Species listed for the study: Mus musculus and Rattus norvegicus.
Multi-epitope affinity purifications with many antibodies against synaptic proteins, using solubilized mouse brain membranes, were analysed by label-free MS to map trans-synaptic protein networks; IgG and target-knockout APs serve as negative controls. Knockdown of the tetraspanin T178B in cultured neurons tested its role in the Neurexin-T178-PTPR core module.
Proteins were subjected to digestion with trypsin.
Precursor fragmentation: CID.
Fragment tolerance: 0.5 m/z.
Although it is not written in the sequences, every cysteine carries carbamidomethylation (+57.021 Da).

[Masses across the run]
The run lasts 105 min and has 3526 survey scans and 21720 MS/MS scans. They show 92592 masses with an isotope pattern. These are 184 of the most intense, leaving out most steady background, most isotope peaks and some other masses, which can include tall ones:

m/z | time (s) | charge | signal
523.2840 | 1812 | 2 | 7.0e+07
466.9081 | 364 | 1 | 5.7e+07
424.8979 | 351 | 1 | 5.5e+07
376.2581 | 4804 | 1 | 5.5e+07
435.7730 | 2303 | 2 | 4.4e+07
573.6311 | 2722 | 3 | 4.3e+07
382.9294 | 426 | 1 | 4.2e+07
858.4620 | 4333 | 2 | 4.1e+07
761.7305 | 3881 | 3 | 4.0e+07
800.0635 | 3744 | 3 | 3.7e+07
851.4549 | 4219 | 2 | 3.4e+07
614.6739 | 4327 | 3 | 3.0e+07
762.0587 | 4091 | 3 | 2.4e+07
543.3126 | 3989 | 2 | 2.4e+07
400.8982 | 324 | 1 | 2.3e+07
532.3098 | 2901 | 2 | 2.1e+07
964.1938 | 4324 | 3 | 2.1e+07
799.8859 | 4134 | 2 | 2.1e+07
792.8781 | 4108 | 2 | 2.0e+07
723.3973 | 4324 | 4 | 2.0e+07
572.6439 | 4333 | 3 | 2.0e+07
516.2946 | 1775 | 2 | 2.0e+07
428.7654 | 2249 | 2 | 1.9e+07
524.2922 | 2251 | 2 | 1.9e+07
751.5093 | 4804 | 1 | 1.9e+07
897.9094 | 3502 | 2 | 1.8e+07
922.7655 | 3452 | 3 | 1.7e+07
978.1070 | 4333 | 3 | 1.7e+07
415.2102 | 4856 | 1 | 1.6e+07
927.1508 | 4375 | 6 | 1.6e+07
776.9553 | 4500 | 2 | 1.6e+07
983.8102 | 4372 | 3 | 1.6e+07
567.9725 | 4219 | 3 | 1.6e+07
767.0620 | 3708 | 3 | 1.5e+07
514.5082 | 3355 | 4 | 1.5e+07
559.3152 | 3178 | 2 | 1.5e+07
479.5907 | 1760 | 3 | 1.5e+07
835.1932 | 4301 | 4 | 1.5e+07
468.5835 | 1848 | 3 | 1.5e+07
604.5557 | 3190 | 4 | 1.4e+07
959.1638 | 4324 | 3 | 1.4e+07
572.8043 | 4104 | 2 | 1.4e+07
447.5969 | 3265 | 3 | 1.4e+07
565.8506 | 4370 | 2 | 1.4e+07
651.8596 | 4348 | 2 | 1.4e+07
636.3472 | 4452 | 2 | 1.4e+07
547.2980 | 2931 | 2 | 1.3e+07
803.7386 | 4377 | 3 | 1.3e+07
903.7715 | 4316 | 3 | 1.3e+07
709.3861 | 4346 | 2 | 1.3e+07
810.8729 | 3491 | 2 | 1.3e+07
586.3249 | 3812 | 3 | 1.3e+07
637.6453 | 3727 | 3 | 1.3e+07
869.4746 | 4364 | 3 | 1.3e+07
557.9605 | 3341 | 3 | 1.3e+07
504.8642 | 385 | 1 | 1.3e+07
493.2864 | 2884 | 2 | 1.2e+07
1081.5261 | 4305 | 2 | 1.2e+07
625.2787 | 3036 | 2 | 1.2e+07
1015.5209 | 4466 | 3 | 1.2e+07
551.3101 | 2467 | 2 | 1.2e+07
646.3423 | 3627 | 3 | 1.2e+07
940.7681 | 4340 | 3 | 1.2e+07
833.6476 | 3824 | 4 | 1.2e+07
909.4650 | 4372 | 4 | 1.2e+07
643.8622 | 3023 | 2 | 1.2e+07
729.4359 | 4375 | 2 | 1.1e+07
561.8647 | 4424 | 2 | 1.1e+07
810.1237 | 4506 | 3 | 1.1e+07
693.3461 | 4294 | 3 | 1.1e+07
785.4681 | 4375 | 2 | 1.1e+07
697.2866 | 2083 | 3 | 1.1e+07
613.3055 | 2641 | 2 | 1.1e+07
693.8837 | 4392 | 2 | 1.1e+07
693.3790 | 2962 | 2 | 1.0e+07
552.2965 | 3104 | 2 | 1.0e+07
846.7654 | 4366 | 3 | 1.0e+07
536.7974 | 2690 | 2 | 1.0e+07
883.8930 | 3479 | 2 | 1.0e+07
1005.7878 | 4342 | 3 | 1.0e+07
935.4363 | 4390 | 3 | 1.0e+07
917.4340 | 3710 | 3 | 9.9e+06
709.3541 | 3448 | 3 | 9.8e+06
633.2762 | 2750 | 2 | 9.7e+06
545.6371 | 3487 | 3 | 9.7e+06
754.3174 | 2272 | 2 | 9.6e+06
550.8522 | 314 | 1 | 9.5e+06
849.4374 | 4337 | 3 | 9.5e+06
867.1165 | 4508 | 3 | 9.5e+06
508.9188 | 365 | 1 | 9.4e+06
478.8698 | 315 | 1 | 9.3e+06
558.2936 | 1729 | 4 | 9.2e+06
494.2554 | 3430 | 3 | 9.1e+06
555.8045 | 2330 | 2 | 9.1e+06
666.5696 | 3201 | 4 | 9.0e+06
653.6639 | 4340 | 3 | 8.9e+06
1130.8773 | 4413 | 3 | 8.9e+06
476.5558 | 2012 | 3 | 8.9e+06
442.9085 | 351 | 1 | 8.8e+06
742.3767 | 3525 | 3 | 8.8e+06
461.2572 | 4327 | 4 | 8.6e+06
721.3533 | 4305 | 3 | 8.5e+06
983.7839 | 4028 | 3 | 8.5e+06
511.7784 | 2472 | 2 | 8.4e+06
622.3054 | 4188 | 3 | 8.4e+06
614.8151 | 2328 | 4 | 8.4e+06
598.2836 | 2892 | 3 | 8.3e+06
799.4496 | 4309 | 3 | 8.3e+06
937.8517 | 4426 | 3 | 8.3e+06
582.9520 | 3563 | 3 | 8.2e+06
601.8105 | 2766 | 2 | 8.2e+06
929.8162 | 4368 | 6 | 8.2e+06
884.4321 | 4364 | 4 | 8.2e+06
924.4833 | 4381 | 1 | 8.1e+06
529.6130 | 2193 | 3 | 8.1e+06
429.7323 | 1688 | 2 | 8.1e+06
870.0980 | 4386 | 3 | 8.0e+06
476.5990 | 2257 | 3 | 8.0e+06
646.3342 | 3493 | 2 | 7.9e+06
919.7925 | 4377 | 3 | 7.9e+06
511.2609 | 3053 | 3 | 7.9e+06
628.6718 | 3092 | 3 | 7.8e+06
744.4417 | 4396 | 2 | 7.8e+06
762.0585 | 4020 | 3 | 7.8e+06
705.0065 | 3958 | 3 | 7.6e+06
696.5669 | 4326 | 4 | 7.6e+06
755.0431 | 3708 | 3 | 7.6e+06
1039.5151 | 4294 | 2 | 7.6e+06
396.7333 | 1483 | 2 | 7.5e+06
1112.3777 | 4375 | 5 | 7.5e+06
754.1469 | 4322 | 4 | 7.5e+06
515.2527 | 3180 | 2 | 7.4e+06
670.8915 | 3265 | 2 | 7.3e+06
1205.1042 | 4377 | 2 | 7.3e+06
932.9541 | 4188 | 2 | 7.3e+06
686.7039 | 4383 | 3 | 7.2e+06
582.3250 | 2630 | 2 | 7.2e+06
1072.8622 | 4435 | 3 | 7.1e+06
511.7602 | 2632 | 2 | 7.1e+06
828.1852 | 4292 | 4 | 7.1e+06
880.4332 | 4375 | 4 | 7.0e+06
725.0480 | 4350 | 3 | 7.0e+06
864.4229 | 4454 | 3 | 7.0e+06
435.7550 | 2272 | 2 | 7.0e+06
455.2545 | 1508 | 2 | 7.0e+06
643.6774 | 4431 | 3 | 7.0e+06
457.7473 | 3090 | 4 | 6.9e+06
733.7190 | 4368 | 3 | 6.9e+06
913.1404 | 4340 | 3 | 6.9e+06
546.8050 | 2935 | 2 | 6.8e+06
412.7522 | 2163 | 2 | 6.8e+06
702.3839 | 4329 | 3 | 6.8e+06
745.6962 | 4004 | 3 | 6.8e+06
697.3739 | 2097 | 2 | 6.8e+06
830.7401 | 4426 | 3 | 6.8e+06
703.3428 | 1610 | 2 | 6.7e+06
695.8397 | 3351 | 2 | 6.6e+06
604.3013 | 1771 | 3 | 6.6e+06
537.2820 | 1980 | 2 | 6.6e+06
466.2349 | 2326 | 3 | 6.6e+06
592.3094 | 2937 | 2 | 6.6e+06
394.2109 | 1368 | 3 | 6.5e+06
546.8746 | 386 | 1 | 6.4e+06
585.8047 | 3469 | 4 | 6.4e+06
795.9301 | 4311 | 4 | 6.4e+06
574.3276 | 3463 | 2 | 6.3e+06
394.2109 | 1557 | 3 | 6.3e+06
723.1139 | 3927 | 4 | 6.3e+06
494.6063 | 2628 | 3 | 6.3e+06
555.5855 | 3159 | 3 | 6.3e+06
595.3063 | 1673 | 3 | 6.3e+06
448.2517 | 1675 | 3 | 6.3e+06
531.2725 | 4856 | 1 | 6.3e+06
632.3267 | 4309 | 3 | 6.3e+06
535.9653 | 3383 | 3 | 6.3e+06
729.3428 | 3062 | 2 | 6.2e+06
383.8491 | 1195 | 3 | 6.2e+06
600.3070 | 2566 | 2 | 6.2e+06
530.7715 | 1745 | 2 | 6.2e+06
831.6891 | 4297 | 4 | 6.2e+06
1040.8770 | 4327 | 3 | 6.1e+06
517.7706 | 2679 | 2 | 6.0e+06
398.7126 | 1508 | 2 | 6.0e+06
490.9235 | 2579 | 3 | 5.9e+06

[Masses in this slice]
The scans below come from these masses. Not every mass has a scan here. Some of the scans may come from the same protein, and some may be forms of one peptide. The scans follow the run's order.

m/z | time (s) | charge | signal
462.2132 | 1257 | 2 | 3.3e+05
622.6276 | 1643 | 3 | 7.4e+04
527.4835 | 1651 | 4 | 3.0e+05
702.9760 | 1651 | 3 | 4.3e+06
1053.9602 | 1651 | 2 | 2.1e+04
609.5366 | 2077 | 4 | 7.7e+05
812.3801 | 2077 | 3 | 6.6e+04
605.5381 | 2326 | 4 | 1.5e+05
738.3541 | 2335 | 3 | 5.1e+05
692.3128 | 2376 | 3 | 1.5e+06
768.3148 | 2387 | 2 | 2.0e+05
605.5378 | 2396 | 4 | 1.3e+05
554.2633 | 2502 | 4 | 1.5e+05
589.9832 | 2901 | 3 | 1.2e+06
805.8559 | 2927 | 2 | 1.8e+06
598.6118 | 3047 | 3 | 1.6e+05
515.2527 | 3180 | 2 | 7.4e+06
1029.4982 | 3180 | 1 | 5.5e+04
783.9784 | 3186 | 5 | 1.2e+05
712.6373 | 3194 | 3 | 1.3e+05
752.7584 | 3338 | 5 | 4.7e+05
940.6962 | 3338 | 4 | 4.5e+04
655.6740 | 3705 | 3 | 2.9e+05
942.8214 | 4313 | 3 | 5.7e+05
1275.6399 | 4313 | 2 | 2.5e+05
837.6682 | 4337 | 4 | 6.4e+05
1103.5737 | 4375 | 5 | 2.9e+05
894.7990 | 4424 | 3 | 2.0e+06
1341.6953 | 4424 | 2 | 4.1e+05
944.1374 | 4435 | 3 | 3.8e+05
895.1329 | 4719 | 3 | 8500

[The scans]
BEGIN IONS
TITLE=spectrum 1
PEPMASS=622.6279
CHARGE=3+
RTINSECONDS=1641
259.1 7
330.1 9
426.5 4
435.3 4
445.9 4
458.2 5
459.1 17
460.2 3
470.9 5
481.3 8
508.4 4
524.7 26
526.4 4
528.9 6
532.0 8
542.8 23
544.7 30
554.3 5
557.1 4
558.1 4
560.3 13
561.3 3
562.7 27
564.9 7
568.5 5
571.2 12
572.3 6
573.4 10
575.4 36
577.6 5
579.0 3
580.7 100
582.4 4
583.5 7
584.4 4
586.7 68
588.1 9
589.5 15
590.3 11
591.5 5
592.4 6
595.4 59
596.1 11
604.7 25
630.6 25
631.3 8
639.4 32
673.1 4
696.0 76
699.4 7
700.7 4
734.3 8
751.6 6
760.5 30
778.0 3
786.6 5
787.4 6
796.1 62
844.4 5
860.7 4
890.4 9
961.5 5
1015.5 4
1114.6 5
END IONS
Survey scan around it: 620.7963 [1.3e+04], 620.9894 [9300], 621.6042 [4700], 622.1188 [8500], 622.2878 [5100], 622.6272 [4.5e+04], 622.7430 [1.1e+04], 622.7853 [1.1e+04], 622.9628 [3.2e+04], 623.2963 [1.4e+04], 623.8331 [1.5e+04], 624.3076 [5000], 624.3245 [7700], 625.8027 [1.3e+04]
Best match: QM[+15.9949]AEIQSTAGVKPS[+27.9949]CSK - 45%; or QM[+15.9949]AEIQSTAGVKPSCS[+27.9949]K - 45%
Protein: Neurexin-1 (Nrxn1, Q9CS84)
Peak annotations, taking the likeliest candidate: 259.1 = b2-NH3, 330.1 = b3-NH3, 445.9 = y8²⁺, 458.2 = b4-H2O, 459.1 = b4-NH3, 460.2 = b4-NH3 13C, 481.3 = y9²⁺, 532.0 = y10²⁺, 571.2 = b5-H2O, 575.4 = y11²⁺, 588.1 = y5-H2O, 589.5 = b5, 630.6 = b12²⁺ or y12-H2O²⁺, 639.4 = y12²⁺, 696.0 = y13²⁺, 699.4 = b6-H2O, 734.3 = y6, 760.5 = y14²⁺, 796.1 = y15²⁺, 890.4 = y8, 961.5 = y9, 1015.5 = b10-H2O

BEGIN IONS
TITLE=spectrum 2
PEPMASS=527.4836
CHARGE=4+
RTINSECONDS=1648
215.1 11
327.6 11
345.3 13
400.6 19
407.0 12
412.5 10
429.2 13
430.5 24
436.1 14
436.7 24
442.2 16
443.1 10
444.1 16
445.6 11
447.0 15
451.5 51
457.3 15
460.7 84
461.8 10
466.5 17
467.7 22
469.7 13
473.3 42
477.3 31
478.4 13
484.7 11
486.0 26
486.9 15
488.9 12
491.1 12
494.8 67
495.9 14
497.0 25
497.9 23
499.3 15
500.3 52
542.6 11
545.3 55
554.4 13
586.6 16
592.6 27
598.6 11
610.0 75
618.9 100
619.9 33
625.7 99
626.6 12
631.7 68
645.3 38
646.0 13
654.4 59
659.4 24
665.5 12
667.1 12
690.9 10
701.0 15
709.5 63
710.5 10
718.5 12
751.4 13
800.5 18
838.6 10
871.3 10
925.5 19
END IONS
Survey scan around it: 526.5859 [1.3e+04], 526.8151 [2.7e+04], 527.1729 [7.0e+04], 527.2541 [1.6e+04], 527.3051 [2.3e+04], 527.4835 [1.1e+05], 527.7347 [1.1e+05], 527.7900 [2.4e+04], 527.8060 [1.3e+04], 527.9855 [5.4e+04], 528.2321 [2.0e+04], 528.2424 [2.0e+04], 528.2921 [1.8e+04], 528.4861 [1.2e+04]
Best match: LTVDDQQAM[+15.9949]TGQM[+15.9949]AGDHTR - 99%
Protein: Neurexin-1 (Nrxn1, Q9CS84)
Peak annotations: 215.1 = b2, 429.2 = b4, 494.8 = y9²⁺, 545.3 = y10²⁺, 618.9 = y11²⁺, 631.7 = y17³⁺, 654.4 = y12²⁺, 718.5 = y13²⁺, 800.5 = b7, 871.3 = b8

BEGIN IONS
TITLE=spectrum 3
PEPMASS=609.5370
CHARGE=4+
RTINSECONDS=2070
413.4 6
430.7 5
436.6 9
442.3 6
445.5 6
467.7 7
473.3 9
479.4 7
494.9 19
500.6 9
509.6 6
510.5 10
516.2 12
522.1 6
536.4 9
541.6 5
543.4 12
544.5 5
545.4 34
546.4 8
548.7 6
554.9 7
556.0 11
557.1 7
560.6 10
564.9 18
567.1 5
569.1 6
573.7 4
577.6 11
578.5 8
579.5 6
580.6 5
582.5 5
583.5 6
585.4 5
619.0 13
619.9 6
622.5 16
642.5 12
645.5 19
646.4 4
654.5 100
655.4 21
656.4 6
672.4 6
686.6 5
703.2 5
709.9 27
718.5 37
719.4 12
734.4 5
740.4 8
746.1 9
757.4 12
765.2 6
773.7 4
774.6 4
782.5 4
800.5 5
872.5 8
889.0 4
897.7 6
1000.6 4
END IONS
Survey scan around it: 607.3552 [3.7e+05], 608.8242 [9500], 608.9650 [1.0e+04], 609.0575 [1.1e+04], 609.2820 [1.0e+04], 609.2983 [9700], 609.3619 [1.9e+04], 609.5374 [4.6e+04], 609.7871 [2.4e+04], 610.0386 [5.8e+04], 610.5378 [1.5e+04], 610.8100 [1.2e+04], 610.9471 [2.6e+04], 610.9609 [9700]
Against scan 2, the neutral mass is about 328.21 Da heavier. Shared peaks include that scan's y9²⁺, y10²⁺, y11²⁺, y12²⁺ and y13²⁺. Moved by the same mass: that scan's b2 to 543.4 (b5 here), b4 to 757.4 (b7 here).
Best match: SLKLTVDDQQAM[+15.9949]TGQM[+15.9949]AGDHTR - 99%
Protein: Neurexin-1 (Nrxn1, Q9CS84)
Peak annotations: 413.4 = y3, 436.6 = y12³⁺ or b8²⁺, 442.3 = b4, 494.9 = y9²⁺, 543.4 = b5, 544.5 = b5 13C, 545.4 = y10²⁺, 560.6 = y15³⁺, 564.9 = b10²⁺, 585.4 = y5, 619.0 = y11²⁺, 642.5 = b6, 645.5 = y12-H2O²⁺, 654.5 = y12²⁺, 718.5 = y13²⁺, 746.1 = y20³⁺, 757.4 = b7, 782.5 = y14²⁺, 872.5 = b8, 1000.6 = b9

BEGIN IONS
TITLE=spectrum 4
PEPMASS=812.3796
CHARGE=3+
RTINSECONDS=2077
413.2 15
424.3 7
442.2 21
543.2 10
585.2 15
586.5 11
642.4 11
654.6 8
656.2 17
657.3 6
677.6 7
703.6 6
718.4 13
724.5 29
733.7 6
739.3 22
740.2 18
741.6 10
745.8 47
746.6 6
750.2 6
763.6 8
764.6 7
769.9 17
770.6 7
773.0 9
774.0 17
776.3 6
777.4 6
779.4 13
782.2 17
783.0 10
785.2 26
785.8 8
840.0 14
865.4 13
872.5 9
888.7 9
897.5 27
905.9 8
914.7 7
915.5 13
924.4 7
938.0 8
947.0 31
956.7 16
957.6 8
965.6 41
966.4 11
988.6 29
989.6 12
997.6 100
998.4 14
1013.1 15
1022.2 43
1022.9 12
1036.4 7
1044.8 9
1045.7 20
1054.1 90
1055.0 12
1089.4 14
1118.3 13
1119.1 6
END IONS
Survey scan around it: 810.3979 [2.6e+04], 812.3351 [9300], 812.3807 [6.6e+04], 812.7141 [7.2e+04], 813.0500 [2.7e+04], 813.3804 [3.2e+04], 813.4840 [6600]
Same neutral mass as scan 3, at another charge and at about the same time. Recurring here: scan 3's b5, b6, b8, y3, y5, y13²⁺, y14²⁺ and y20³⁺.
Best match: SLKLTVDDQQAM[+15.9949]TGQM[+15.9949]AGDHTR - 99%
Protein: Neurexin-1 (Nrxn1, Q9CS84)
Peak annotations: 413.2 = y3, 424.3 = b4-H2O, 442.2 = b4, 543.2 = b5, 585.2 = y5, 642.4 = b6, 656.2 = y6, 657.3 = y6 13C, 718.4 = y13²⁺, 724.5 = b13²⁺, 739.3 = b7-H2O, 745.8 = y20³⁺, 782.2 = y14²⁺, 840.0 = y15²⁺, 872.5 = b8, 897.5 = y16²⁺, 938.0 = y17-H2O²⁺, 947.0 = y17²⁺, 997.6 = y18²⁺, 1054.1 = y19²⁺, 1089.4 = y10

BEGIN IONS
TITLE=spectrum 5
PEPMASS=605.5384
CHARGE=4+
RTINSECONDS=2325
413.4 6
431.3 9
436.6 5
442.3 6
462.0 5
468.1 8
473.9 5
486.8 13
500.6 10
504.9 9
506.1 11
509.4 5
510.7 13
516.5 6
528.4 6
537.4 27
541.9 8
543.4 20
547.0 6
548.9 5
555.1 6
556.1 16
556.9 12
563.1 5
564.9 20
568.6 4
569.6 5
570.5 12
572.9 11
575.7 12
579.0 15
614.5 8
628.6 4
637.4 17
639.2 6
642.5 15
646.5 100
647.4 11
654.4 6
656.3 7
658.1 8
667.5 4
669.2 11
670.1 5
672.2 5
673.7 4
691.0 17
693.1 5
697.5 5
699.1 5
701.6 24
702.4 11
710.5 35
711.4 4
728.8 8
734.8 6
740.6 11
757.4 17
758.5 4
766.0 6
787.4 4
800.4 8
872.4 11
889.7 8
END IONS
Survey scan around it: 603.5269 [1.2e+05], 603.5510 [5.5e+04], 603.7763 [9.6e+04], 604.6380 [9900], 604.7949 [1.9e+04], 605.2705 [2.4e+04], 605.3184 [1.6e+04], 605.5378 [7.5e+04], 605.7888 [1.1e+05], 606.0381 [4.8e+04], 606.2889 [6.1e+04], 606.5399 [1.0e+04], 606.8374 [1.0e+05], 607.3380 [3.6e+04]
Relative to scan 4, the neutral mass is about 15.99 Da lighter. The peaks in common include scan 4's b4, b5, b6, b8, y3 and y6. Moved by the same mass, divided by the ion's charge: that scan's y13²⁺ to 710.5, y16²⁺ to 889.7.
Best match: SLKLTVDDQQAM[+15.9949]TGQMAGDHTR - 98%
Protein: Neurexin-1 (Nrxn1, Q9CS84)
Peak annotations: 413.4 = y3, 442.3 = b4, 486.8 = y9²⁺, 537.4 = y10²⁺, 543.4 = b5, 564.9 = b10²⁺, 642.5 = b6, 646.5 = y12²⁺, 656.3 = y6, 710.5 = y13²⁺, 740.6 = y20³⁺ or b7-NH3, 757.4 = b7, 758.5 = b7 13C, 787.4 = y7, 872.4 = b8, 889.7 = y16²⁺

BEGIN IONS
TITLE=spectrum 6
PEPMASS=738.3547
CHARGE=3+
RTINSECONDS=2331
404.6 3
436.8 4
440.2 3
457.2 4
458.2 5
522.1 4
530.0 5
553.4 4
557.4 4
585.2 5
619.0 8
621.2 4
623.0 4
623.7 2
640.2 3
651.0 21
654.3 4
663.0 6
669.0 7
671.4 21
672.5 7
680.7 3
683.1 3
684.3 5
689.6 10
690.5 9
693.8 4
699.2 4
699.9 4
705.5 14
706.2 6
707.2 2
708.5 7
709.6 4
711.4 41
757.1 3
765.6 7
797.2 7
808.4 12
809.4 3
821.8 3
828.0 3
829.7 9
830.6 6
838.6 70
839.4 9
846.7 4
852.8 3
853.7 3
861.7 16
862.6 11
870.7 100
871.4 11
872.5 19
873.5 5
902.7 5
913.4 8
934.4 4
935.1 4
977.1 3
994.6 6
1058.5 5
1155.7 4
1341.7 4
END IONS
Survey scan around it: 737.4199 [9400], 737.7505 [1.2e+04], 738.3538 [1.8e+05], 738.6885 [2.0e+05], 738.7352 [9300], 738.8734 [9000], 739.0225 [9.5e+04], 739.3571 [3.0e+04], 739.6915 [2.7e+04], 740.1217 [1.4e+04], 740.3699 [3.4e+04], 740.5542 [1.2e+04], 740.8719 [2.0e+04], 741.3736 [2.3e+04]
Best match: GSSNKPLNDNQWHNVM[+15.9949]ISR - 99%
Protein: Neurexin-1 (Nrxn1, Q9CS84)
Peak annotations: 522.1 = y4, 621.2 = y5, 651.0 = y10²⁺, 671.4 = b12²⁺, 684.3 = b7, 708.5 = y11²⁺, 765.6 = y12²⁺, 861.7 = y14-H2O²⁺, 870.7 = y14²⁺, 872.5 = y7, 873.5 = y7 13C, 913.4 = b9, 1058.5 = y8, 1155.7 = b11, 1341.7 = b12

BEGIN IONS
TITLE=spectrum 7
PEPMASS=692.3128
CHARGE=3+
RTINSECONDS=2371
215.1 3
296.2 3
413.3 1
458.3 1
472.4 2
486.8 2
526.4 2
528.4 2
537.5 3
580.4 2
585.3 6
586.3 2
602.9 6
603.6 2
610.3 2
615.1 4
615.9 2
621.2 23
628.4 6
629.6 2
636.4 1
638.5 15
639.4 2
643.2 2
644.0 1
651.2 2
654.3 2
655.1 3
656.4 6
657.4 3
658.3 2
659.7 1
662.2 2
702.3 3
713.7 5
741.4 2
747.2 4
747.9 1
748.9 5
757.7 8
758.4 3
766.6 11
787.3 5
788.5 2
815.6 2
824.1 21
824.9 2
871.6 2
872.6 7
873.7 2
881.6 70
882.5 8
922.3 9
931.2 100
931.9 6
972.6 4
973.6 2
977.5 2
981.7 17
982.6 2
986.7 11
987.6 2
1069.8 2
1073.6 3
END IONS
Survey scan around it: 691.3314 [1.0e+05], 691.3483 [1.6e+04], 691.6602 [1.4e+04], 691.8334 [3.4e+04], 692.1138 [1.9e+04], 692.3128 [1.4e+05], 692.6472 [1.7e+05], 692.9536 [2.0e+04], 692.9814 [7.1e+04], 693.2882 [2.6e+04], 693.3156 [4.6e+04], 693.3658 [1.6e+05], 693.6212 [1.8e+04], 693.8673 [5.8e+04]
Against scan 2, the neutral mass is about 31.99 Da lighter. Shifted by that mass, divided by the ion's charge: that scan's y11²⁺ to 602.9, y12²⁺ to 638.5, y13²⁺ to 702.3, y17³⁺ to 621.2.
Best match: LTVDDQQAMTGQMAGDHTR - 99%
Protein: Neurexin-1 (Nrxn1, Q9CS84)
Peak annotations: 296.2 = b3-H2O, 486.8 = y9²⁺, 537.5 = y10²⁺, 585.3 = y5, 586.3 = y5 13C, 602.9 = y11²⁺, 621.2 = y17³⁺, 638.5 = y12²⁺, 654.3 = b6-H2O, 656.4 = y6, 657.4 = y6 13C, 702.3 = y13²⁺, 757.7 = y14-H2O²⁺ or y14-NH3²⁺, 766.6 = y14²⁺, 787.3 = y7, 788.5 = y7 13C, 824.1 = y15²⁺, 881.6 = y16²⁺, 922.3 = y17-H2O²⁺ or y17-NH3²⁺, 931.2 = y17²⁺, 981.7 = y18²⁺, 1073.6 = y10

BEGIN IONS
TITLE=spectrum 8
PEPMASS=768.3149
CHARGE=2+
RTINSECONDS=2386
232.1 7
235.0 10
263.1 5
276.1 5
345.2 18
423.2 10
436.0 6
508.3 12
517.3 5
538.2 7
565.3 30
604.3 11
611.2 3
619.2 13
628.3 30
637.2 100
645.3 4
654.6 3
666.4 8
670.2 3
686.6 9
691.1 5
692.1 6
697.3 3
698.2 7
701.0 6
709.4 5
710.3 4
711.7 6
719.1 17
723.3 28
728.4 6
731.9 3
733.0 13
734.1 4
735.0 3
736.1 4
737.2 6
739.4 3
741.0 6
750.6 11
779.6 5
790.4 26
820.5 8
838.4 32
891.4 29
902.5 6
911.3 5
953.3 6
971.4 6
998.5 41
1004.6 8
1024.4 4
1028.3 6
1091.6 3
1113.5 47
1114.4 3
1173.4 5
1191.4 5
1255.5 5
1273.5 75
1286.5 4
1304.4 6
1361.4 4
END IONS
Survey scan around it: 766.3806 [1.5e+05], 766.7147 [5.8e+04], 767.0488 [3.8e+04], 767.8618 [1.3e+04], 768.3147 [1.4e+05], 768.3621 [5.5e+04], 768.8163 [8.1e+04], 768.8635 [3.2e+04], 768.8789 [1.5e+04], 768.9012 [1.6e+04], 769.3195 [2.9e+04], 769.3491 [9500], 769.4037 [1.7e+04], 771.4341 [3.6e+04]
Best match: YVCDCS[+27.9949]GTGYLGR - 90%
Protein: Neurexin-1 (Nrxn1, Q9CS84)
Peak annotations: 232.1 = y2, 235.0 = a2, 263.1 = b2, 345.2 = y3, 423.2 = b3, 508.3 = y4, 538.2 = b4, 565.3 = y5, 628.3 = y11-H2O²⁺, 637.2 = y11²⁺, 666.4 = y6, 670.2 = a5, 686.6 = y12²⁺, 698.2 = b5, 723.3 = y7, 838.4 = y8, 953.3 = b8-H2O, 971.4 = b8, 998.5 = y9, 1028.3 = b9, 1113.5 = y10, 1114.4 = y10 13C, 1173.4 = b10-H2O, 1191.4 = b10, 1255.5 = y11-H2O, 1273.5 = y11, 1286.5 = b11-H2O, 1304.4 = b11, 1361.4 = b12

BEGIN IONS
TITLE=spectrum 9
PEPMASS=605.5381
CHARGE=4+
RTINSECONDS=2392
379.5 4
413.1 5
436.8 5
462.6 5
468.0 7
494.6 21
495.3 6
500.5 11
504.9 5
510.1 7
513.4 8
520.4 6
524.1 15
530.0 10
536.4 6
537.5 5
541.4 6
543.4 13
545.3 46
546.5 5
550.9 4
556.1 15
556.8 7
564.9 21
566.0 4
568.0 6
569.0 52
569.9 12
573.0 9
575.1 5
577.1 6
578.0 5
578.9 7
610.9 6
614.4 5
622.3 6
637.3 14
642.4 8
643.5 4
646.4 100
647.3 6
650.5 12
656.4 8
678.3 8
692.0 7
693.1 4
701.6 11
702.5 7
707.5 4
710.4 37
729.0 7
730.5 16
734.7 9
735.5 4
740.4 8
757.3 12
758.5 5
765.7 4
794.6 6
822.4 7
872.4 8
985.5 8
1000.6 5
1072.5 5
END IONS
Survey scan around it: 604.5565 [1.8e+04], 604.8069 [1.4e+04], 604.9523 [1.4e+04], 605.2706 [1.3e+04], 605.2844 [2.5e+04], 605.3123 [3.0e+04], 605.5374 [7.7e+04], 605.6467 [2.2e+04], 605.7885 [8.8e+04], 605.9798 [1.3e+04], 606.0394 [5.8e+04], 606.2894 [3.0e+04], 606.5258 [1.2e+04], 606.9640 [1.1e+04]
The same precursor as scan 5. A modification may sit on another residue here, which would move the fragments between the two sites. The peaks in common include that scan's b6, b7, b8, b10²⁺, y3, y6, y12²⁺ and y13²⁺.
Best match: SLKLTVDDQQAMTGQM[+15.9949]AGDHTR - 95%
Protein: Neurexin-1 (Nrxn1, Q9CS84)
Peak annotations: 413.1 = y3, 494.6 = y9²⁺, 543.4 = b5, 545.3 = y10²⁺, 564.9 = b10²⁺, 610.9 = y11²⁺, 637.3 = y12-H2O²⁺, 642.4 = b6, 643.5 = b6 13C, 646.4 = y12²⁺, 656.4 = y6, 710.4 = y13²⁺, 740.4 = b7-NH3 or y20³⁺, 757.3 = b7, 758.5 = b7 13C, 872.4 = b8, 1000.6 = b9

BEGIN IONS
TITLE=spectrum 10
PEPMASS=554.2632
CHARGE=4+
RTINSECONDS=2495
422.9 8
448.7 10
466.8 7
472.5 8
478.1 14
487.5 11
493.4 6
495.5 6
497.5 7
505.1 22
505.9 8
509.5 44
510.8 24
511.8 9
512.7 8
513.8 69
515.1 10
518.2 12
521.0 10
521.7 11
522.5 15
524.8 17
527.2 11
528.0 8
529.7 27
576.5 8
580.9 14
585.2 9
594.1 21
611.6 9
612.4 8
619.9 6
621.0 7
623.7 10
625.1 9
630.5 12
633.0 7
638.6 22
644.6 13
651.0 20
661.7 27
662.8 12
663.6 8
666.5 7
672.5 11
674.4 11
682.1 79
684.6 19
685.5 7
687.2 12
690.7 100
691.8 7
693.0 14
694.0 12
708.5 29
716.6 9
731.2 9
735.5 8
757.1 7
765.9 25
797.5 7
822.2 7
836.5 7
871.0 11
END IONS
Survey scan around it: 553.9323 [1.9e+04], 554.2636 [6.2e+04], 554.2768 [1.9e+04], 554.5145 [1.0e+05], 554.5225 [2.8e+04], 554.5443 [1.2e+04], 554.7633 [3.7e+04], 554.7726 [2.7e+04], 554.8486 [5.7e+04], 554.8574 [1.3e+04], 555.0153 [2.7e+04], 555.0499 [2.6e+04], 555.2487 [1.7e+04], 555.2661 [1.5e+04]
Against scan 6, this peptide measures about 0.98 Da heavier. The peaks in common include scan 6's y10²⁺, y11²⁺, y12²⁺ and y14²⁺.
Best match: GSSNKPLN[+0.9840]DNQWHNVM[+15.9949]ISR - 55%; or GSSNKPLNDN[+0.9840]QWHNVM[+15.9949]ISR - 25%; or GSSNKPLNDNQ[+0.9840]WHNVM[+15.9949]ISR - 10%
Protein: Neurexin-1 (Nrxn1, Q9CS84)
Peak annotations, taking the likeliest candidate: 515.1 = b10²⁺, 594.1 = y9²⁺, 651.0 = y10²⁺, 690.7 = y17³⁺, 708.5 = y11²⁺, 735.5 = y6, 765.9 = y12²⁺, 797.5 = b14²⁺, 871.0 = y14²⁺

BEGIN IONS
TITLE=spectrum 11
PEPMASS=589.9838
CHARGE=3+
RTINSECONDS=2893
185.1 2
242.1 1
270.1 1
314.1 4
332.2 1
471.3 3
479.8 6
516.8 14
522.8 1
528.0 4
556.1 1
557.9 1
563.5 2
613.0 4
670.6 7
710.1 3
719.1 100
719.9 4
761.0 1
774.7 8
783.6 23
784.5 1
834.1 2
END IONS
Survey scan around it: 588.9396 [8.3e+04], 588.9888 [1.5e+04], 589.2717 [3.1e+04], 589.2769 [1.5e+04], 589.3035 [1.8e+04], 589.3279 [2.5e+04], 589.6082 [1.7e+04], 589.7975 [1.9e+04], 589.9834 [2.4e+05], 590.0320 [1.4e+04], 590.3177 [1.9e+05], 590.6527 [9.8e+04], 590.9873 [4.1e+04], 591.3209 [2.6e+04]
Best match: TTEPN[+0.9840]GLILFSHGKPR - 40%; or none of these - 60%
Protein: Neurexin-1 (Nrxn1, Q9CS84), if the peptide is right
Peak annotations: 185.1 = b2-H2O, 314.1 = b3-H2O, 332.2 = b3, 479.8 = y13³⁺, 516.8 = y14-H2O³⁺, 528.0 = y9²⁺, 613.0 = y11²⁺, 670.6 = y12²⁺, 710.1 = y13-H2O²⁺, 719.1 = y13²⁺, 783.6 = y14²⁺

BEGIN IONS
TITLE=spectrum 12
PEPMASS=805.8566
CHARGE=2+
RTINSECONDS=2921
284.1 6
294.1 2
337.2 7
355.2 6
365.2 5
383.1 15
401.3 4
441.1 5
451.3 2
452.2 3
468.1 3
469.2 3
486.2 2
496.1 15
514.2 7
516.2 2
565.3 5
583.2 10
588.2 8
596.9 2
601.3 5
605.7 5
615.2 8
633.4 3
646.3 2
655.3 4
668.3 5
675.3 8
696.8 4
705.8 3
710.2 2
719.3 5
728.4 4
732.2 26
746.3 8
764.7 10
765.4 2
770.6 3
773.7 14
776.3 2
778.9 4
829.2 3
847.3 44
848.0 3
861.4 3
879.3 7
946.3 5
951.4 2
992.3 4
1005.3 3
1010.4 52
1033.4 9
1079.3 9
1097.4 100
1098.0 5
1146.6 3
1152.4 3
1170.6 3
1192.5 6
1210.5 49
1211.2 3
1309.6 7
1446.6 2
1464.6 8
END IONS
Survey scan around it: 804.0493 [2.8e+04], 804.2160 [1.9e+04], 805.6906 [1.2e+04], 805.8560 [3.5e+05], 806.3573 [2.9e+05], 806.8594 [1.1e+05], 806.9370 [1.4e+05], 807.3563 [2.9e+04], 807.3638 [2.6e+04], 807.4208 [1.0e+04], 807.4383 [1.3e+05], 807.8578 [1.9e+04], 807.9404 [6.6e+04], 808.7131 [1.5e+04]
Best match: EATVLSYDGSM[+15.9949]YMK - 45%; or EATVLSYDGSM[+15.9949]FM[+15.9949]K - 40%
Protein: Neurexin-2 (Nrxn2, E9Q7X7), if the peptide is right
Peak annotations, taking the likeliest candidate: 284.1 = b3-H2O, 383.1 = b4-H2O, 401.3 = b4, 441.1 = y3, 486.2 = a5, 496.1 = b5-H2O, 514.2 = b5, 583.2 = b6-H2O, 588.2 = y4, 601.3 = b6, 605.7 = y10²⁺, 655.3 = y11²⁺, 675.3 = y5, 705.8 = y12²⁺, 732.2 = y6, 746.3 = b7-H2O, 829.2 = y7-H2O, 847.3 = y7, 861.4 = b8-H2O, 879.3 = b8, 992.3 = y8-H2O, 1005.3 = b10-H2O, 1010.4 = y8, 1079.3 = y9-H2O, 1097.4 = y9, 1152.4 = b11-H2O, 1170.6 = b11, 1192.5 = y10-H2O, 1210.5 = y10, 1309.6 = y11, 1446.6 = b13-H2O

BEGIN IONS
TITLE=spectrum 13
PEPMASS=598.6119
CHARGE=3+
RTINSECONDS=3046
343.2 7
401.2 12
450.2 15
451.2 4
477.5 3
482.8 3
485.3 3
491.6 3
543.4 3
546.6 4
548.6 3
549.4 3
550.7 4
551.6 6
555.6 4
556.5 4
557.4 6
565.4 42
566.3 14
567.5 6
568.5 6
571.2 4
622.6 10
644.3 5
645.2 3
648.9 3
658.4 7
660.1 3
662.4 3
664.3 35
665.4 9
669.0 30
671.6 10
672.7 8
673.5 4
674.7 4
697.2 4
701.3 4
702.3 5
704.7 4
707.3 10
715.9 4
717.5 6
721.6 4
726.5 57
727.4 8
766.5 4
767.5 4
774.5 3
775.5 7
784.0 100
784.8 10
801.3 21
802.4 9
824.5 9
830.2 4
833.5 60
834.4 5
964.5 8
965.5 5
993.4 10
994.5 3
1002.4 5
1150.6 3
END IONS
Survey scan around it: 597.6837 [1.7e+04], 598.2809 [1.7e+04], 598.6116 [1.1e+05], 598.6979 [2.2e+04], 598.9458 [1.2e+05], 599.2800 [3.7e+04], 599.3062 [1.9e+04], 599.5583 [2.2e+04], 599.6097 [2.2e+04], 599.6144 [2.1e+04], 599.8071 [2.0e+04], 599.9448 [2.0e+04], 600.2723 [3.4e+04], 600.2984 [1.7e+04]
Best match: KVN[+0.9840]DGEWYHVDFQR - 99%
Protein: Neurexin-1 (Nrxn1, Q9CS84)
Peak annotations: 343.2 = b3, 401.2 = y6²⁺, 450.2 = y3, 451.2 = y3 13C, 482.8 = y7²⁺, 565.4 = y4 or b9²⁺, 644.3 = b6, 664.3 = y5, 665.4 = y5 13C, 669.0 = y10²⁺, 726.5 = y11²⁺, 784.0 = y12²⁺, 801.3 = y6, 802.4 = y6 13C, 824.5 = y13-H2O²⁺, 833.5 = y13²⁺, 964.5 = y7, 965.5 = y7 13C, 993.4 = b8, 994.5 = b8 13C, 1150.6 = y8

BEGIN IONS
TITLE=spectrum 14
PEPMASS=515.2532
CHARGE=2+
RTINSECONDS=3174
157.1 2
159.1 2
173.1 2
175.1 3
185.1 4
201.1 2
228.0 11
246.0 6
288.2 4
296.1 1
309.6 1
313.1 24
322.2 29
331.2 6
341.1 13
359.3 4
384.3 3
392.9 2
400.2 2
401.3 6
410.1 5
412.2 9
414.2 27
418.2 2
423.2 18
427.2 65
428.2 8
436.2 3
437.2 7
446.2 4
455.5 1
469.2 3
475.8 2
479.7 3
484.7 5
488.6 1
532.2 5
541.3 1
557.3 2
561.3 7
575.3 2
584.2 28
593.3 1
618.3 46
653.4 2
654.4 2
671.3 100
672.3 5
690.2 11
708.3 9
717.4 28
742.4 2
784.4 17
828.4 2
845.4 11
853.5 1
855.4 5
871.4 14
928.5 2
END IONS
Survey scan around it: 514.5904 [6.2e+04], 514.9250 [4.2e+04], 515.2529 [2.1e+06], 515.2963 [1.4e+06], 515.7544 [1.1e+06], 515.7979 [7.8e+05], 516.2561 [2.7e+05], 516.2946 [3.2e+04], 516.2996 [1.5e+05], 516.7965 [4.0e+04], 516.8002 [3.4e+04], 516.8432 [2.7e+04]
Best match: TGSISFDFR - 99%
Protein: Neurexin-1 (Nrxn1, Q9CS84)
Peak annotations: 175.1 = y1, 228.0 = b3-H2O, 246.0 = b3, 322.2 = y2, 331.2 = a4, 341.1 = b4-H2O, 359.3 = b4, 418.2 = a5, 427.2 = y7-H2O²⁺, 436.2 = y7²⁺, 437.2 = y3, 446.2 = b5, 584.2 = y4, 653.4 = y5-H2O, 671.3 = y5, 672.3 = y5 13C, 690.2 = b7-H2O, 708.3 = b7, 784.4 = y6, 855.4 = b8, 871.4 = y7

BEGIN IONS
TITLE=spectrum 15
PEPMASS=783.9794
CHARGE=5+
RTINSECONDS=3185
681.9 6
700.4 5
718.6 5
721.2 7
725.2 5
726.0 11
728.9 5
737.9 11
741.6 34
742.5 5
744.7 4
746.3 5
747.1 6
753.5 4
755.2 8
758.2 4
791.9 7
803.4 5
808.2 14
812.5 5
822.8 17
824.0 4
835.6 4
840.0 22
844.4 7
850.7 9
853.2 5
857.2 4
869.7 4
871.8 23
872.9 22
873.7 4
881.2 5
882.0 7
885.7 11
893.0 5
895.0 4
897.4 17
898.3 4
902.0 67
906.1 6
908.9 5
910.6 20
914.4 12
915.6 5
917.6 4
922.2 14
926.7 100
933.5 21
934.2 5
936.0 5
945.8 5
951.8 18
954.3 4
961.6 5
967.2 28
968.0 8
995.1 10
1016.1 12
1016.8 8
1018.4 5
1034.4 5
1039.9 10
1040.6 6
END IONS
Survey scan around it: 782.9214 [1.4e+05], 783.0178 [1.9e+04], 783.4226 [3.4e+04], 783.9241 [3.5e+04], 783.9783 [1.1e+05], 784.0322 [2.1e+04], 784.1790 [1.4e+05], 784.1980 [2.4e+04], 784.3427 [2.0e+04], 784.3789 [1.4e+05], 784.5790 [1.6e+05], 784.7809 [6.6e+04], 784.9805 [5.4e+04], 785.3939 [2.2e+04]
Best match: LTVDDQQAM[+15.9949]TGQM[+15.9949]AGDHTRLEFHNIETGIITERR - 90%
Protein: Neurexin-1 (Nrxn1, Q9CS84)
Peak annotations: 741.6 = y18³⁺, 914.4 = y23³⁺ or y15²⁺, 967.2 = b18²⁺ or y25³⁺, 1018.4 = b9

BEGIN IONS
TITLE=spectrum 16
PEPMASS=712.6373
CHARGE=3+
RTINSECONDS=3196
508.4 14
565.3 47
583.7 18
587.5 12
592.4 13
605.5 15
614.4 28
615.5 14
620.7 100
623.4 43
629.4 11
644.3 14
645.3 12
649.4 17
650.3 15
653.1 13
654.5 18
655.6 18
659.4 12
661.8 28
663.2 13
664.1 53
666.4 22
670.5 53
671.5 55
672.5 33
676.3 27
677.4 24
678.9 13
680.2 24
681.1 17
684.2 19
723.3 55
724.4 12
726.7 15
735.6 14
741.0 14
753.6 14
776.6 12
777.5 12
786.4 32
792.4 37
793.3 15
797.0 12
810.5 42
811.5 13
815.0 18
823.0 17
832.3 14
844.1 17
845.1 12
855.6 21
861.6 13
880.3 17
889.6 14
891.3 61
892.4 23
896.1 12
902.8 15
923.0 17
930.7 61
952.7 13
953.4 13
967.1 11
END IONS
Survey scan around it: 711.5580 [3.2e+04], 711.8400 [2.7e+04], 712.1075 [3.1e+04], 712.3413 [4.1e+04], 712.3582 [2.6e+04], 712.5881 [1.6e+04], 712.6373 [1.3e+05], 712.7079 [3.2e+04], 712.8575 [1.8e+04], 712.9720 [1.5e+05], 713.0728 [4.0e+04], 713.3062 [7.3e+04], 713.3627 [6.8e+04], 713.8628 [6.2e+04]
Against scan 8, this peptide measures about 600.27 Da heavier. Shared peaks include that scan's y5, y6 and y7.
Best match: DGWNRYVCDCSGTGYLGR - 99%
Protein: Neurexin-1 (Nrxn1, Q9CS84)
Peak annotations: 565.3 = y5, 623.4 = y11²⁺, 629.4 = b5, 664.1 = b10²⁺, 666.4 = y6, 723.3 = y7, 724.4 = y7 13C, 786.4 = b13²⁺, 792.4 = b6, 793.3 = b6 13C, 810.5 = y8, 811.5 = y8 13C, 815.0 = b14²⁺, 832.3 = y14²⁺, 889.6 = y15²⁺, 891.3 = b7, 892.4 = b7 13C

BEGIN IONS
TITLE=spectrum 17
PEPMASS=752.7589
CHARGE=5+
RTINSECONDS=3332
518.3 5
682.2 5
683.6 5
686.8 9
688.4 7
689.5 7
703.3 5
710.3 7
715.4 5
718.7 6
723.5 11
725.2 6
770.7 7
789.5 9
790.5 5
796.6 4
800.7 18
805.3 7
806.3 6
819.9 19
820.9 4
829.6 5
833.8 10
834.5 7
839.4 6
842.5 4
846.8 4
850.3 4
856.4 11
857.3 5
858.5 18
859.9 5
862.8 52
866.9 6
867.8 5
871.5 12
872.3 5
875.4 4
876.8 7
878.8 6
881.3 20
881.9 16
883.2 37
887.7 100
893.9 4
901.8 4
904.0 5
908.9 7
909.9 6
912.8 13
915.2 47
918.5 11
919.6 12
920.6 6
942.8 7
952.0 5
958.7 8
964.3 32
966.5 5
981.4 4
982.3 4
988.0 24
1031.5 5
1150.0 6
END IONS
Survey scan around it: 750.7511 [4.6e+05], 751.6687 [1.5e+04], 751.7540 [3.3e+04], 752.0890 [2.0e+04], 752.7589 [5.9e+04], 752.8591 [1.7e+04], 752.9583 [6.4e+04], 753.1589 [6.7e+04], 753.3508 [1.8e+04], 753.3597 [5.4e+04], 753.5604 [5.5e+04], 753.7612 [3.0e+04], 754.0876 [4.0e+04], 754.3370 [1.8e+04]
Best match: LTVDDQQAM[+15.9949]TGQM[+15.9949]AGDHTRLEFHNIETGIITER - 90%
Protein: Neurexin-1 (Nrxn1, Q9CS84)
Peak annotations: 518.3 = y4, 688.4 = y6, 789.5 = y7, 790.5 = y7 13C, 871.5 = b8, 872.3 = b8 13C, 881.3 = y23³⁺, 915.2 = y24³⁺, 918.5 = y8, 1031.5 = y9

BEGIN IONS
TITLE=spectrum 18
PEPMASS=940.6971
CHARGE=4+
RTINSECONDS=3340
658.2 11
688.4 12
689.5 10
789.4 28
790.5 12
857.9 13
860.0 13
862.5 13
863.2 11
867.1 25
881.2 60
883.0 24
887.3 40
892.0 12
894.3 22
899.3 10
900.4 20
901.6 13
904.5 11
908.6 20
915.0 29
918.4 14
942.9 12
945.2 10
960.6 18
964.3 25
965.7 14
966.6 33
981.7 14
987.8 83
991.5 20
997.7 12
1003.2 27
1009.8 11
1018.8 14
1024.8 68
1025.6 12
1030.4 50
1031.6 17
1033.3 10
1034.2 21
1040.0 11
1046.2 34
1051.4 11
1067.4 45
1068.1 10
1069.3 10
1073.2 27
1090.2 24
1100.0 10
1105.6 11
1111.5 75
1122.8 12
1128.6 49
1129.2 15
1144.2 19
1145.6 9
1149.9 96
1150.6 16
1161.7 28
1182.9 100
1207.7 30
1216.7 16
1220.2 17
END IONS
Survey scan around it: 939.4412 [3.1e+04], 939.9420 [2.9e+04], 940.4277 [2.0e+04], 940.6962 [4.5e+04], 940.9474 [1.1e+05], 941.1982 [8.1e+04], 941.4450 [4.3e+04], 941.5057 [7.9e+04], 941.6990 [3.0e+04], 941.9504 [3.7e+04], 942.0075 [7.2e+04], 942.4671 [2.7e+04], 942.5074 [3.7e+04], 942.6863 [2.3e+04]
Same neutral mass as scan 17, at another charge and at about the same time. Shared peaks include that scan's y6, y7, y8 and y23³⁺.
Best match: LTVDDQQAM[+15.9949]TGQM[+15.9949]AGDHTRLEFHNIETGIITER - 99%
Protein: Neurexin-1 (Nrxn1, Q9CS84)
Peak annotations: 688.4 = y6, 789.4 = y7, 790.5 = y7 13C, 881.2 = y23³⁺, 918.4 = y8, 987.8 = y26³⁺, 1030.4 = y27³⁺, 1111.5 = y29³⁺, 1145.6 = y10, 1149.9 = y30³⁺, 1182.9 = y31³⁺

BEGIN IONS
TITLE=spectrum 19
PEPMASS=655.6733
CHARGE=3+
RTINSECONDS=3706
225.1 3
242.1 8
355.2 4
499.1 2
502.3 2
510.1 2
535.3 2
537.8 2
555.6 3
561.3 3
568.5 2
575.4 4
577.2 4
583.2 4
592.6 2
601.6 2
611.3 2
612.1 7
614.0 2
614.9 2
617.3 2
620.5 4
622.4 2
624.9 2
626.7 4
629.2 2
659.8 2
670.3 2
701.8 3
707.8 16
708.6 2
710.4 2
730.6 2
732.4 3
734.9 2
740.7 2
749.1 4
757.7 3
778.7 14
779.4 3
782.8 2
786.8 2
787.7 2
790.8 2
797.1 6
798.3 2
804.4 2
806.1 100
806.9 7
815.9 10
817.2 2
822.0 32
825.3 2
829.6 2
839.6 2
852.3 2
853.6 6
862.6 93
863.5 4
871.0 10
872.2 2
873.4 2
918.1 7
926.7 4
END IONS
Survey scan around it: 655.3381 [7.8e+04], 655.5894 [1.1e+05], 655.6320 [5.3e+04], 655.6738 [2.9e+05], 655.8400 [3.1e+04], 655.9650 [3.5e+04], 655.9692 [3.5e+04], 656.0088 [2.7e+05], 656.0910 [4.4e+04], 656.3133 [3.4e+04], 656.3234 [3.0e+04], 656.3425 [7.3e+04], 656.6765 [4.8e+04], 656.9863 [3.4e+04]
Best match: IQLPVVMHTEAEDVS[+27.9949]LR - 85%; or none of these - 15%
Protein: Neurexin-1 (Nrxn1, Q9CS84)
Peak annotations: 225.1 = b2-NH3, 242.1 = b2, 355.2 = b3, 707.8 = y12²⁺, 732.4 = b13²⁺, 806.1 = y14²⁺, 862.6 = y15²⁺, 926.7 = y16²⁺

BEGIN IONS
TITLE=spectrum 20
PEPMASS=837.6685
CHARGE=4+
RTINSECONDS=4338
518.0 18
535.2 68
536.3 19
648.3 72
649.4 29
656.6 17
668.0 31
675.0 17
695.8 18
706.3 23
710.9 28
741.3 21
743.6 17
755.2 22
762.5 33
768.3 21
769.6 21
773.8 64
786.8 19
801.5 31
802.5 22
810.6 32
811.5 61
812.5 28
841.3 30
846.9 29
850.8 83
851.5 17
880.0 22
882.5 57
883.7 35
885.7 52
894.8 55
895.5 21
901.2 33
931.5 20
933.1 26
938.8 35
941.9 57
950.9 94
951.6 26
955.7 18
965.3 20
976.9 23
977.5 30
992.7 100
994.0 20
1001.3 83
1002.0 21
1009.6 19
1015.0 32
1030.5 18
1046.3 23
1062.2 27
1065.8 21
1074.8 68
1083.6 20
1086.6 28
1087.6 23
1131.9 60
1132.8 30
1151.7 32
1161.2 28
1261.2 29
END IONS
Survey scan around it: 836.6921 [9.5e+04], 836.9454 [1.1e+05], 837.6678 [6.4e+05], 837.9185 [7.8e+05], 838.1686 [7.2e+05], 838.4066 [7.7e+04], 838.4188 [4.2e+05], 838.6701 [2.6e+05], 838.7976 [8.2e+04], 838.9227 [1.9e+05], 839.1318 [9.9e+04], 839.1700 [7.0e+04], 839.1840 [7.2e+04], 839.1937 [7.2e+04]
Best match: RYLSSVPSNFIGHLQSLTFNGM[+15.9949]AYIDLCK - 99%
Protein: Neurexin-1 (Nrxn1, Q9CS84)
Peak annotations: 535.2 = y4, 536.3 = y4 13C, 648.3 = y5, 649.4 = y5 13C, 668.0 = b18³⁺, 773.8 = b21³⁺, 786.8 = b14²⁺, 811.5 = y6, 812.5 = y6 13C, 850.8 = b15²⁺, 882.5 = y7, 883.7 = y7 13C, 938.8 = b25³⁺, 950.9 = b17²⁺, 1001.3 = b18²⁺, 1065.8 = b19-H2O²⁺, 1074.8 = b19²⁺, 1086.6 = y9, 1087.6 = y9 13C, 1131.9 = b20²⁺, 1151.7 = b10

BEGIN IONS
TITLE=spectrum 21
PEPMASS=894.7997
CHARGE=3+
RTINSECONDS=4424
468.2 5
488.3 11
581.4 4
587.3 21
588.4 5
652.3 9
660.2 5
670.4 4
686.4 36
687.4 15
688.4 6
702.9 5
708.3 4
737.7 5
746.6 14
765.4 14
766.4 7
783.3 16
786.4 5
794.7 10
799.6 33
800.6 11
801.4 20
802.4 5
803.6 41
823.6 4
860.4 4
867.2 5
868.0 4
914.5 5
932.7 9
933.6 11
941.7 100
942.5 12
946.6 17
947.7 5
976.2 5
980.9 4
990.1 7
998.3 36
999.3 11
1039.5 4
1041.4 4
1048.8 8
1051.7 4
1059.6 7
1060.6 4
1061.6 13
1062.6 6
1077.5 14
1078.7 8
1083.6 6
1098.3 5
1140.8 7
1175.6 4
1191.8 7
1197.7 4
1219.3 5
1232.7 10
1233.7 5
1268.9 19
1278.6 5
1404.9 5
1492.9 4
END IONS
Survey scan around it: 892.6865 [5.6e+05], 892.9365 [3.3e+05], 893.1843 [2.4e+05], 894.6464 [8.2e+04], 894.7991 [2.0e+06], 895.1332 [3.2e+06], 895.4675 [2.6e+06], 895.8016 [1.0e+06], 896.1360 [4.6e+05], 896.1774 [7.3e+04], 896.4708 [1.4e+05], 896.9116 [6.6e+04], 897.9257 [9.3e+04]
Best match: TTSLDGLILYNSGDGNDFIVVELVK - 99%
Protein: Neurexin-1 (Nrxn1, Q9CS84)
Peak annotations: 488.3 = y4, 587.3 = y5, 670.4 = b7-H2O, 686.4 = y6, 687.4 = y6 13C, 702.9 = y13²⁺, 746.6 = y14²⁺, 783.3 = b8-H2O, 799.6 = y7, 800.6 = y7 13C, 801.4 = b8, 803.6 = y15²⁺, 914.5 = b9, 932.7 = y17-H2O²⁺, 933.6 = b18-H2O²⁺, 941.7 = y17²⁺, 946.6 = y8, 947.7 = y8 13C, 998.3 = y18²⁺, 1039.5 = b20-H2O²⁺, 1048.8 = b20²⁺, 1059.6 = b10-H2O, 1060.6 = b10-H2O 13C, 1061.6 = y9, 1062.6 = y9 13C, 1077.5 = b10, 1078.7 = b10 13C, 1175.6 = y10, 1219.3 = b23²⁺, 1232.7 = y11, 1233.7 = y11 13C, 1268.9 = b24²⁺, 1278.6 = b12, 1404.9 = y13

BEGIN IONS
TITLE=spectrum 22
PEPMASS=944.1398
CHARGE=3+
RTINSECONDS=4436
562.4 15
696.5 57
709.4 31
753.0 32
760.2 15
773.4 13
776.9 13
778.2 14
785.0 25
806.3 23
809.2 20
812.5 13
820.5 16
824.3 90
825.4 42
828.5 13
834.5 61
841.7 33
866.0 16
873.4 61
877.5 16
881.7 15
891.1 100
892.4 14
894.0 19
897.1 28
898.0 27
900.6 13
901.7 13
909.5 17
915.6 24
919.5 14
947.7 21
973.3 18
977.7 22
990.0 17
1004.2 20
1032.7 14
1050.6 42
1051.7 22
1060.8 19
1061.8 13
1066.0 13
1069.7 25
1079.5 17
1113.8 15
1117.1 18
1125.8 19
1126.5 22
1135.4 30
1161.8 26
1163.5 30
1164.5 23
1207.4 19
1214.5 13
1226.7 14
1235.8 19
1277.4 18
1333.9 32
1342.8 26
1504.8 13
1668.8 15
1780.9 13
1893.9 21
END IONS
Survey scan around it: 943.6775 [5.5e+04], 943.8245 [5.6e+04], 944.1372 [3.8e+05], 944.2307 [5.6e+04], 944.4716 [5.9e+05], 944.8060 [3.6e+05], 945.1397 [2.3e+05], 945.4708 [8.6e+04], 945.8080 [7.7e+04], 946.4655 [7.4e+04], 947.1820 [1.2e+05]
Best match: VDFFAIEM[+15.9949]LDGHLYLLLDM[+15.9949]GSGTIK - 98%
Protein: Neurexin-1 (Nrxn1, Q9CS84)
Peak annotations: 562.4 = y6, 696.5 = b12²⁺, 709.4 = y7, 753.0 = b13²⁺, 806.3 = y8-H2O, 824.3 = y8, 825.4 = y8 13C, 834.5 = b14²⁺, 891.1 = b15²⁺, 919.5 = y9-H2O, 947.7 = b16²⁺, 1004.2 = b17²⁺, 1050.6 = y10, 1051.7 = y10 13C, 1069.7 = y19²⁺, 1135.4 = b19²⁺, 1161.8 = y21²⁺, 1163.5 = y11 or b20²⁺, 1207.4 = b21²⁺, 1235.8 = b22²⁺, 1277.4 = b23-H2O²⁺, 1333.9 = b24-H2O²⁺, 1342.8 = b24²⁺, 1504.8 = b13, 1780.9 = b15, 1893.9 = b16

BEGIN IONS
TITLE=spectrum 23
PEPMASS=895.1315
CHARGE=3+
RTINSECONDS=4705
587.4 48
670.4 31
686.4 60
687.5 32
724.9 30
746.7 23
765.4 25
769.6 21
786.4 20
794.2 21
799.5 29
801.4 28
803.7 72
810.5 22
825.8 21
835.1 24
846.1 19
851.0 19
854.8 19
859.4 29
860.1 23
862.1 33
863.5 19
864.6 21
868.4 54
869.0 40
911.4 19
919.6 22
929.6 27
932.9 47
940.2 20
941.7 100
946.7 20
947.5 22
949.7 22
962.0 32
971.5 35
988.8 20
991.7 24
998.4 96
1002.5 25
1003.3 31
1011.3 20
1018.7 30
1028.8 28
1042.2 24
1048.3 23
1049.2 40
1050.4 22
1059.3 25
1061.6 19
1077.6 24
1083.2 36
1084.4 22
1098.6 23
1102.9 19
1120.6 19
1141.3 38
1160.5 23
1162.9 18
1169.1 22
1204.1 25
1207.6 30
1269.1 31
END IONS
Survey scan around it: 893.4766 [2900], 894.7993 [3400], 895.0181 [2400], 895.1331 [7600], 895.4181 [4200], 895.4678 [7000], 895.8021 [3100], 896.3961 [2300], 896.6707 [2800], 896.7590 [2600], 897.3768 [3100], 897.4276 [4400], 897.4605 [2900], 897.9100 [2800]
Best match: TTSLDGLILYN[+0.9840]SGDGNDFIVVELVK - 35%; or TTSLDGLILYNSGDGN[+0.9840]DFIVVELVK - 35%; or TTSLDGLILYNSGDGNDFIVVELVK via the M+1 peak - 15%; or none of these - 15%
Protein: Neurexin-1 (Nrxn1, Q9CS84)
Peak annotations, taking the likeliest candidate: 587.4 = y5, 686.4 = y6, 687.5 = y6 13C, 799.5 = y7, 801.4 = b8, 803.7 = y15²⁺, 929.6 = y8-NH3, 946.7 = y8, 998.4 = y18²⁺, 1049.2 = b20²⁺, 1061.6 = y9, 1077.6 = b10, 1098.6 = b21²⁺, 1141.3 = y21²⁺, 1269.1 = b24²⁺

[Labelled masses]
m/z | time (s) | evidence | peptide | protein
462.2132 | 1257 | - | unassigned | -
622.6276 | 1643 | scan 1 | QM[+15.9949]AEIQSTAGVKPS[+27.9949]CSK (site uncertain) | Nrxn1
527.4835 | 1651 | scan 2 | LTVDDQQAM[+15.9949]TGQM[+15.9949]AGDHTR | Nrxn1
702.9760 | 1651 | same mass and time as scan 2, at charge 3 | LTVDDQQAM[+15.9949]TGQM[+15.9949]AGDHTR | Nrxn1
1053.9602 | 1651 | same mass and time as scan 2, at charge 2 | LTVDDQQAM[+15.9949]TGQM[+15.9949]AGDHTR | Nrxn1
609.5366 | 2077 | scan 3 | SLKLTVDDQQAM[+15.9949]TGQM[+15.9949]AGDHTR | Nrxn1
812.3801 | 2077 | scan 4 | SLKLTVDDQQAM[+15.9949]TGQM[+15.9949]AGDHTR | Nrxn1
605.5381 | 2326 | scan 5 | SLKLTVDDQQAM[+15.9949]TGQMAGDHTR | Nrxn1
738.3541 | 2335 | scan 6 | GSSNKPLNDNQWHNVM[+15.9949]ISR | Nrxn1
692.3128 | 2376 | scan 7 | LTVDDQQAMTGQMAGDHTR | Nrxn1
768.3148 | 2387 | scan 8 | YVCDCS[+27.9949]GTGYLGR | Nrxn1
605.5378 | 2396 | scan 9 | SLKLTVDDQQAMTGQM[+15.9949]AGDHTR | Nrxn1
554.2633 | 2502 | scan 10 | GSSNKPLN[+0.9840]DNQWHNVM[+15.9949]ISR (site uncertain) | Nrxn1
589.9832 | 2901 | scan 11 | TTEPN[+0.9840]GLILFSHGKPR (only a guess) | Nrxn1, if the peptide is right
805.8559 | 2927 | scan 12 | EATVLSYDGSM[+15.9949]YMK (only a guess) | Nrxn2, if the peptide is right
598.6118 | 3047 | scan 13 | KVN[+0.9840]DGEWYHVDFQR | Nrxn1
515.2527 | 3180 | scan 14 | TGSISFDFR | Nrxn1
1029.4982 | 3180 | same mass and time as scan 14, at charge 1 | TGSISFDFR | Nrxn1
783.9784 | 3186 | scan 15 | LTVDDQQAM[+15.9949]TGQM[+15.9949]AGDHTRLEFHNIETGIITERR | Nrxn1
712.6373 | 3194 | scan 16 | DGWNRYVCDCSGTGYLGR | Nrxn1
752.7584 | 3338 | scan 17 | LTVDDQQAM[+15.9949]TGQM[+15.9949]AGDHTRLEFHNIETGIITER | Nrxn1
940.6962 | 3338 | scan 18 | LTVDDQQAM[+15.9949]TGQM[+15.9949]AGDHTRLEFHNIETGIITER | Nrxn1
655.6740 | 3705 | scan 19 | IQLPVVMHTEAEDVS[+27.9949]LR | Nrxn1
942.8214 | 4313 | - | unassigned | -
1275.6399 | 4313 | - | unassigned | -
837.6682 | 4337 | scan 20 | RYLSSVPSNFIGHLQSLTFNGM[+15.9949]AYIDLCK | Nrxn1
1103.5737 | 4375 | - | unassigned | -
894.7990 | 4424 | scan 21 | TTSLDGLILYNSGDGNDFIVVELVK | Nrxn1
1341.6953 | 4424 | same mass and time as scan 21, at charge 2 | TTSLDGLILYNSGDGNDFIVVELVK | Nrxn1
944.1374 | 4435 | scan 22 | VDFFAIEM[+15.9949]LDGHLYLLLDM[+15.9949]GSGTIK | Nrxn1
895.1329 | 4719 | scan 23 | TTSLDGLILYN[+0.9840]SGDGNDFIVVELVK (modification uncertain) | Nrxn1

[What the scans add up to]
- Scans 1, 2, 3, 4, 5, 6, 7, 8, 9, 10, 13, 14, 15, 16, 17, 18, 19, 20, 21, 22 and 23: 14 peptides of Neurexin-1 (Nrxn1, Q9CS84). These scans cover residues 508-516, 545-569, 576-589, 665-681, 700-717, 736-752, 827-891, 942-966 and 984-1002 of its 1514 residues. Scan 11 may belong here too.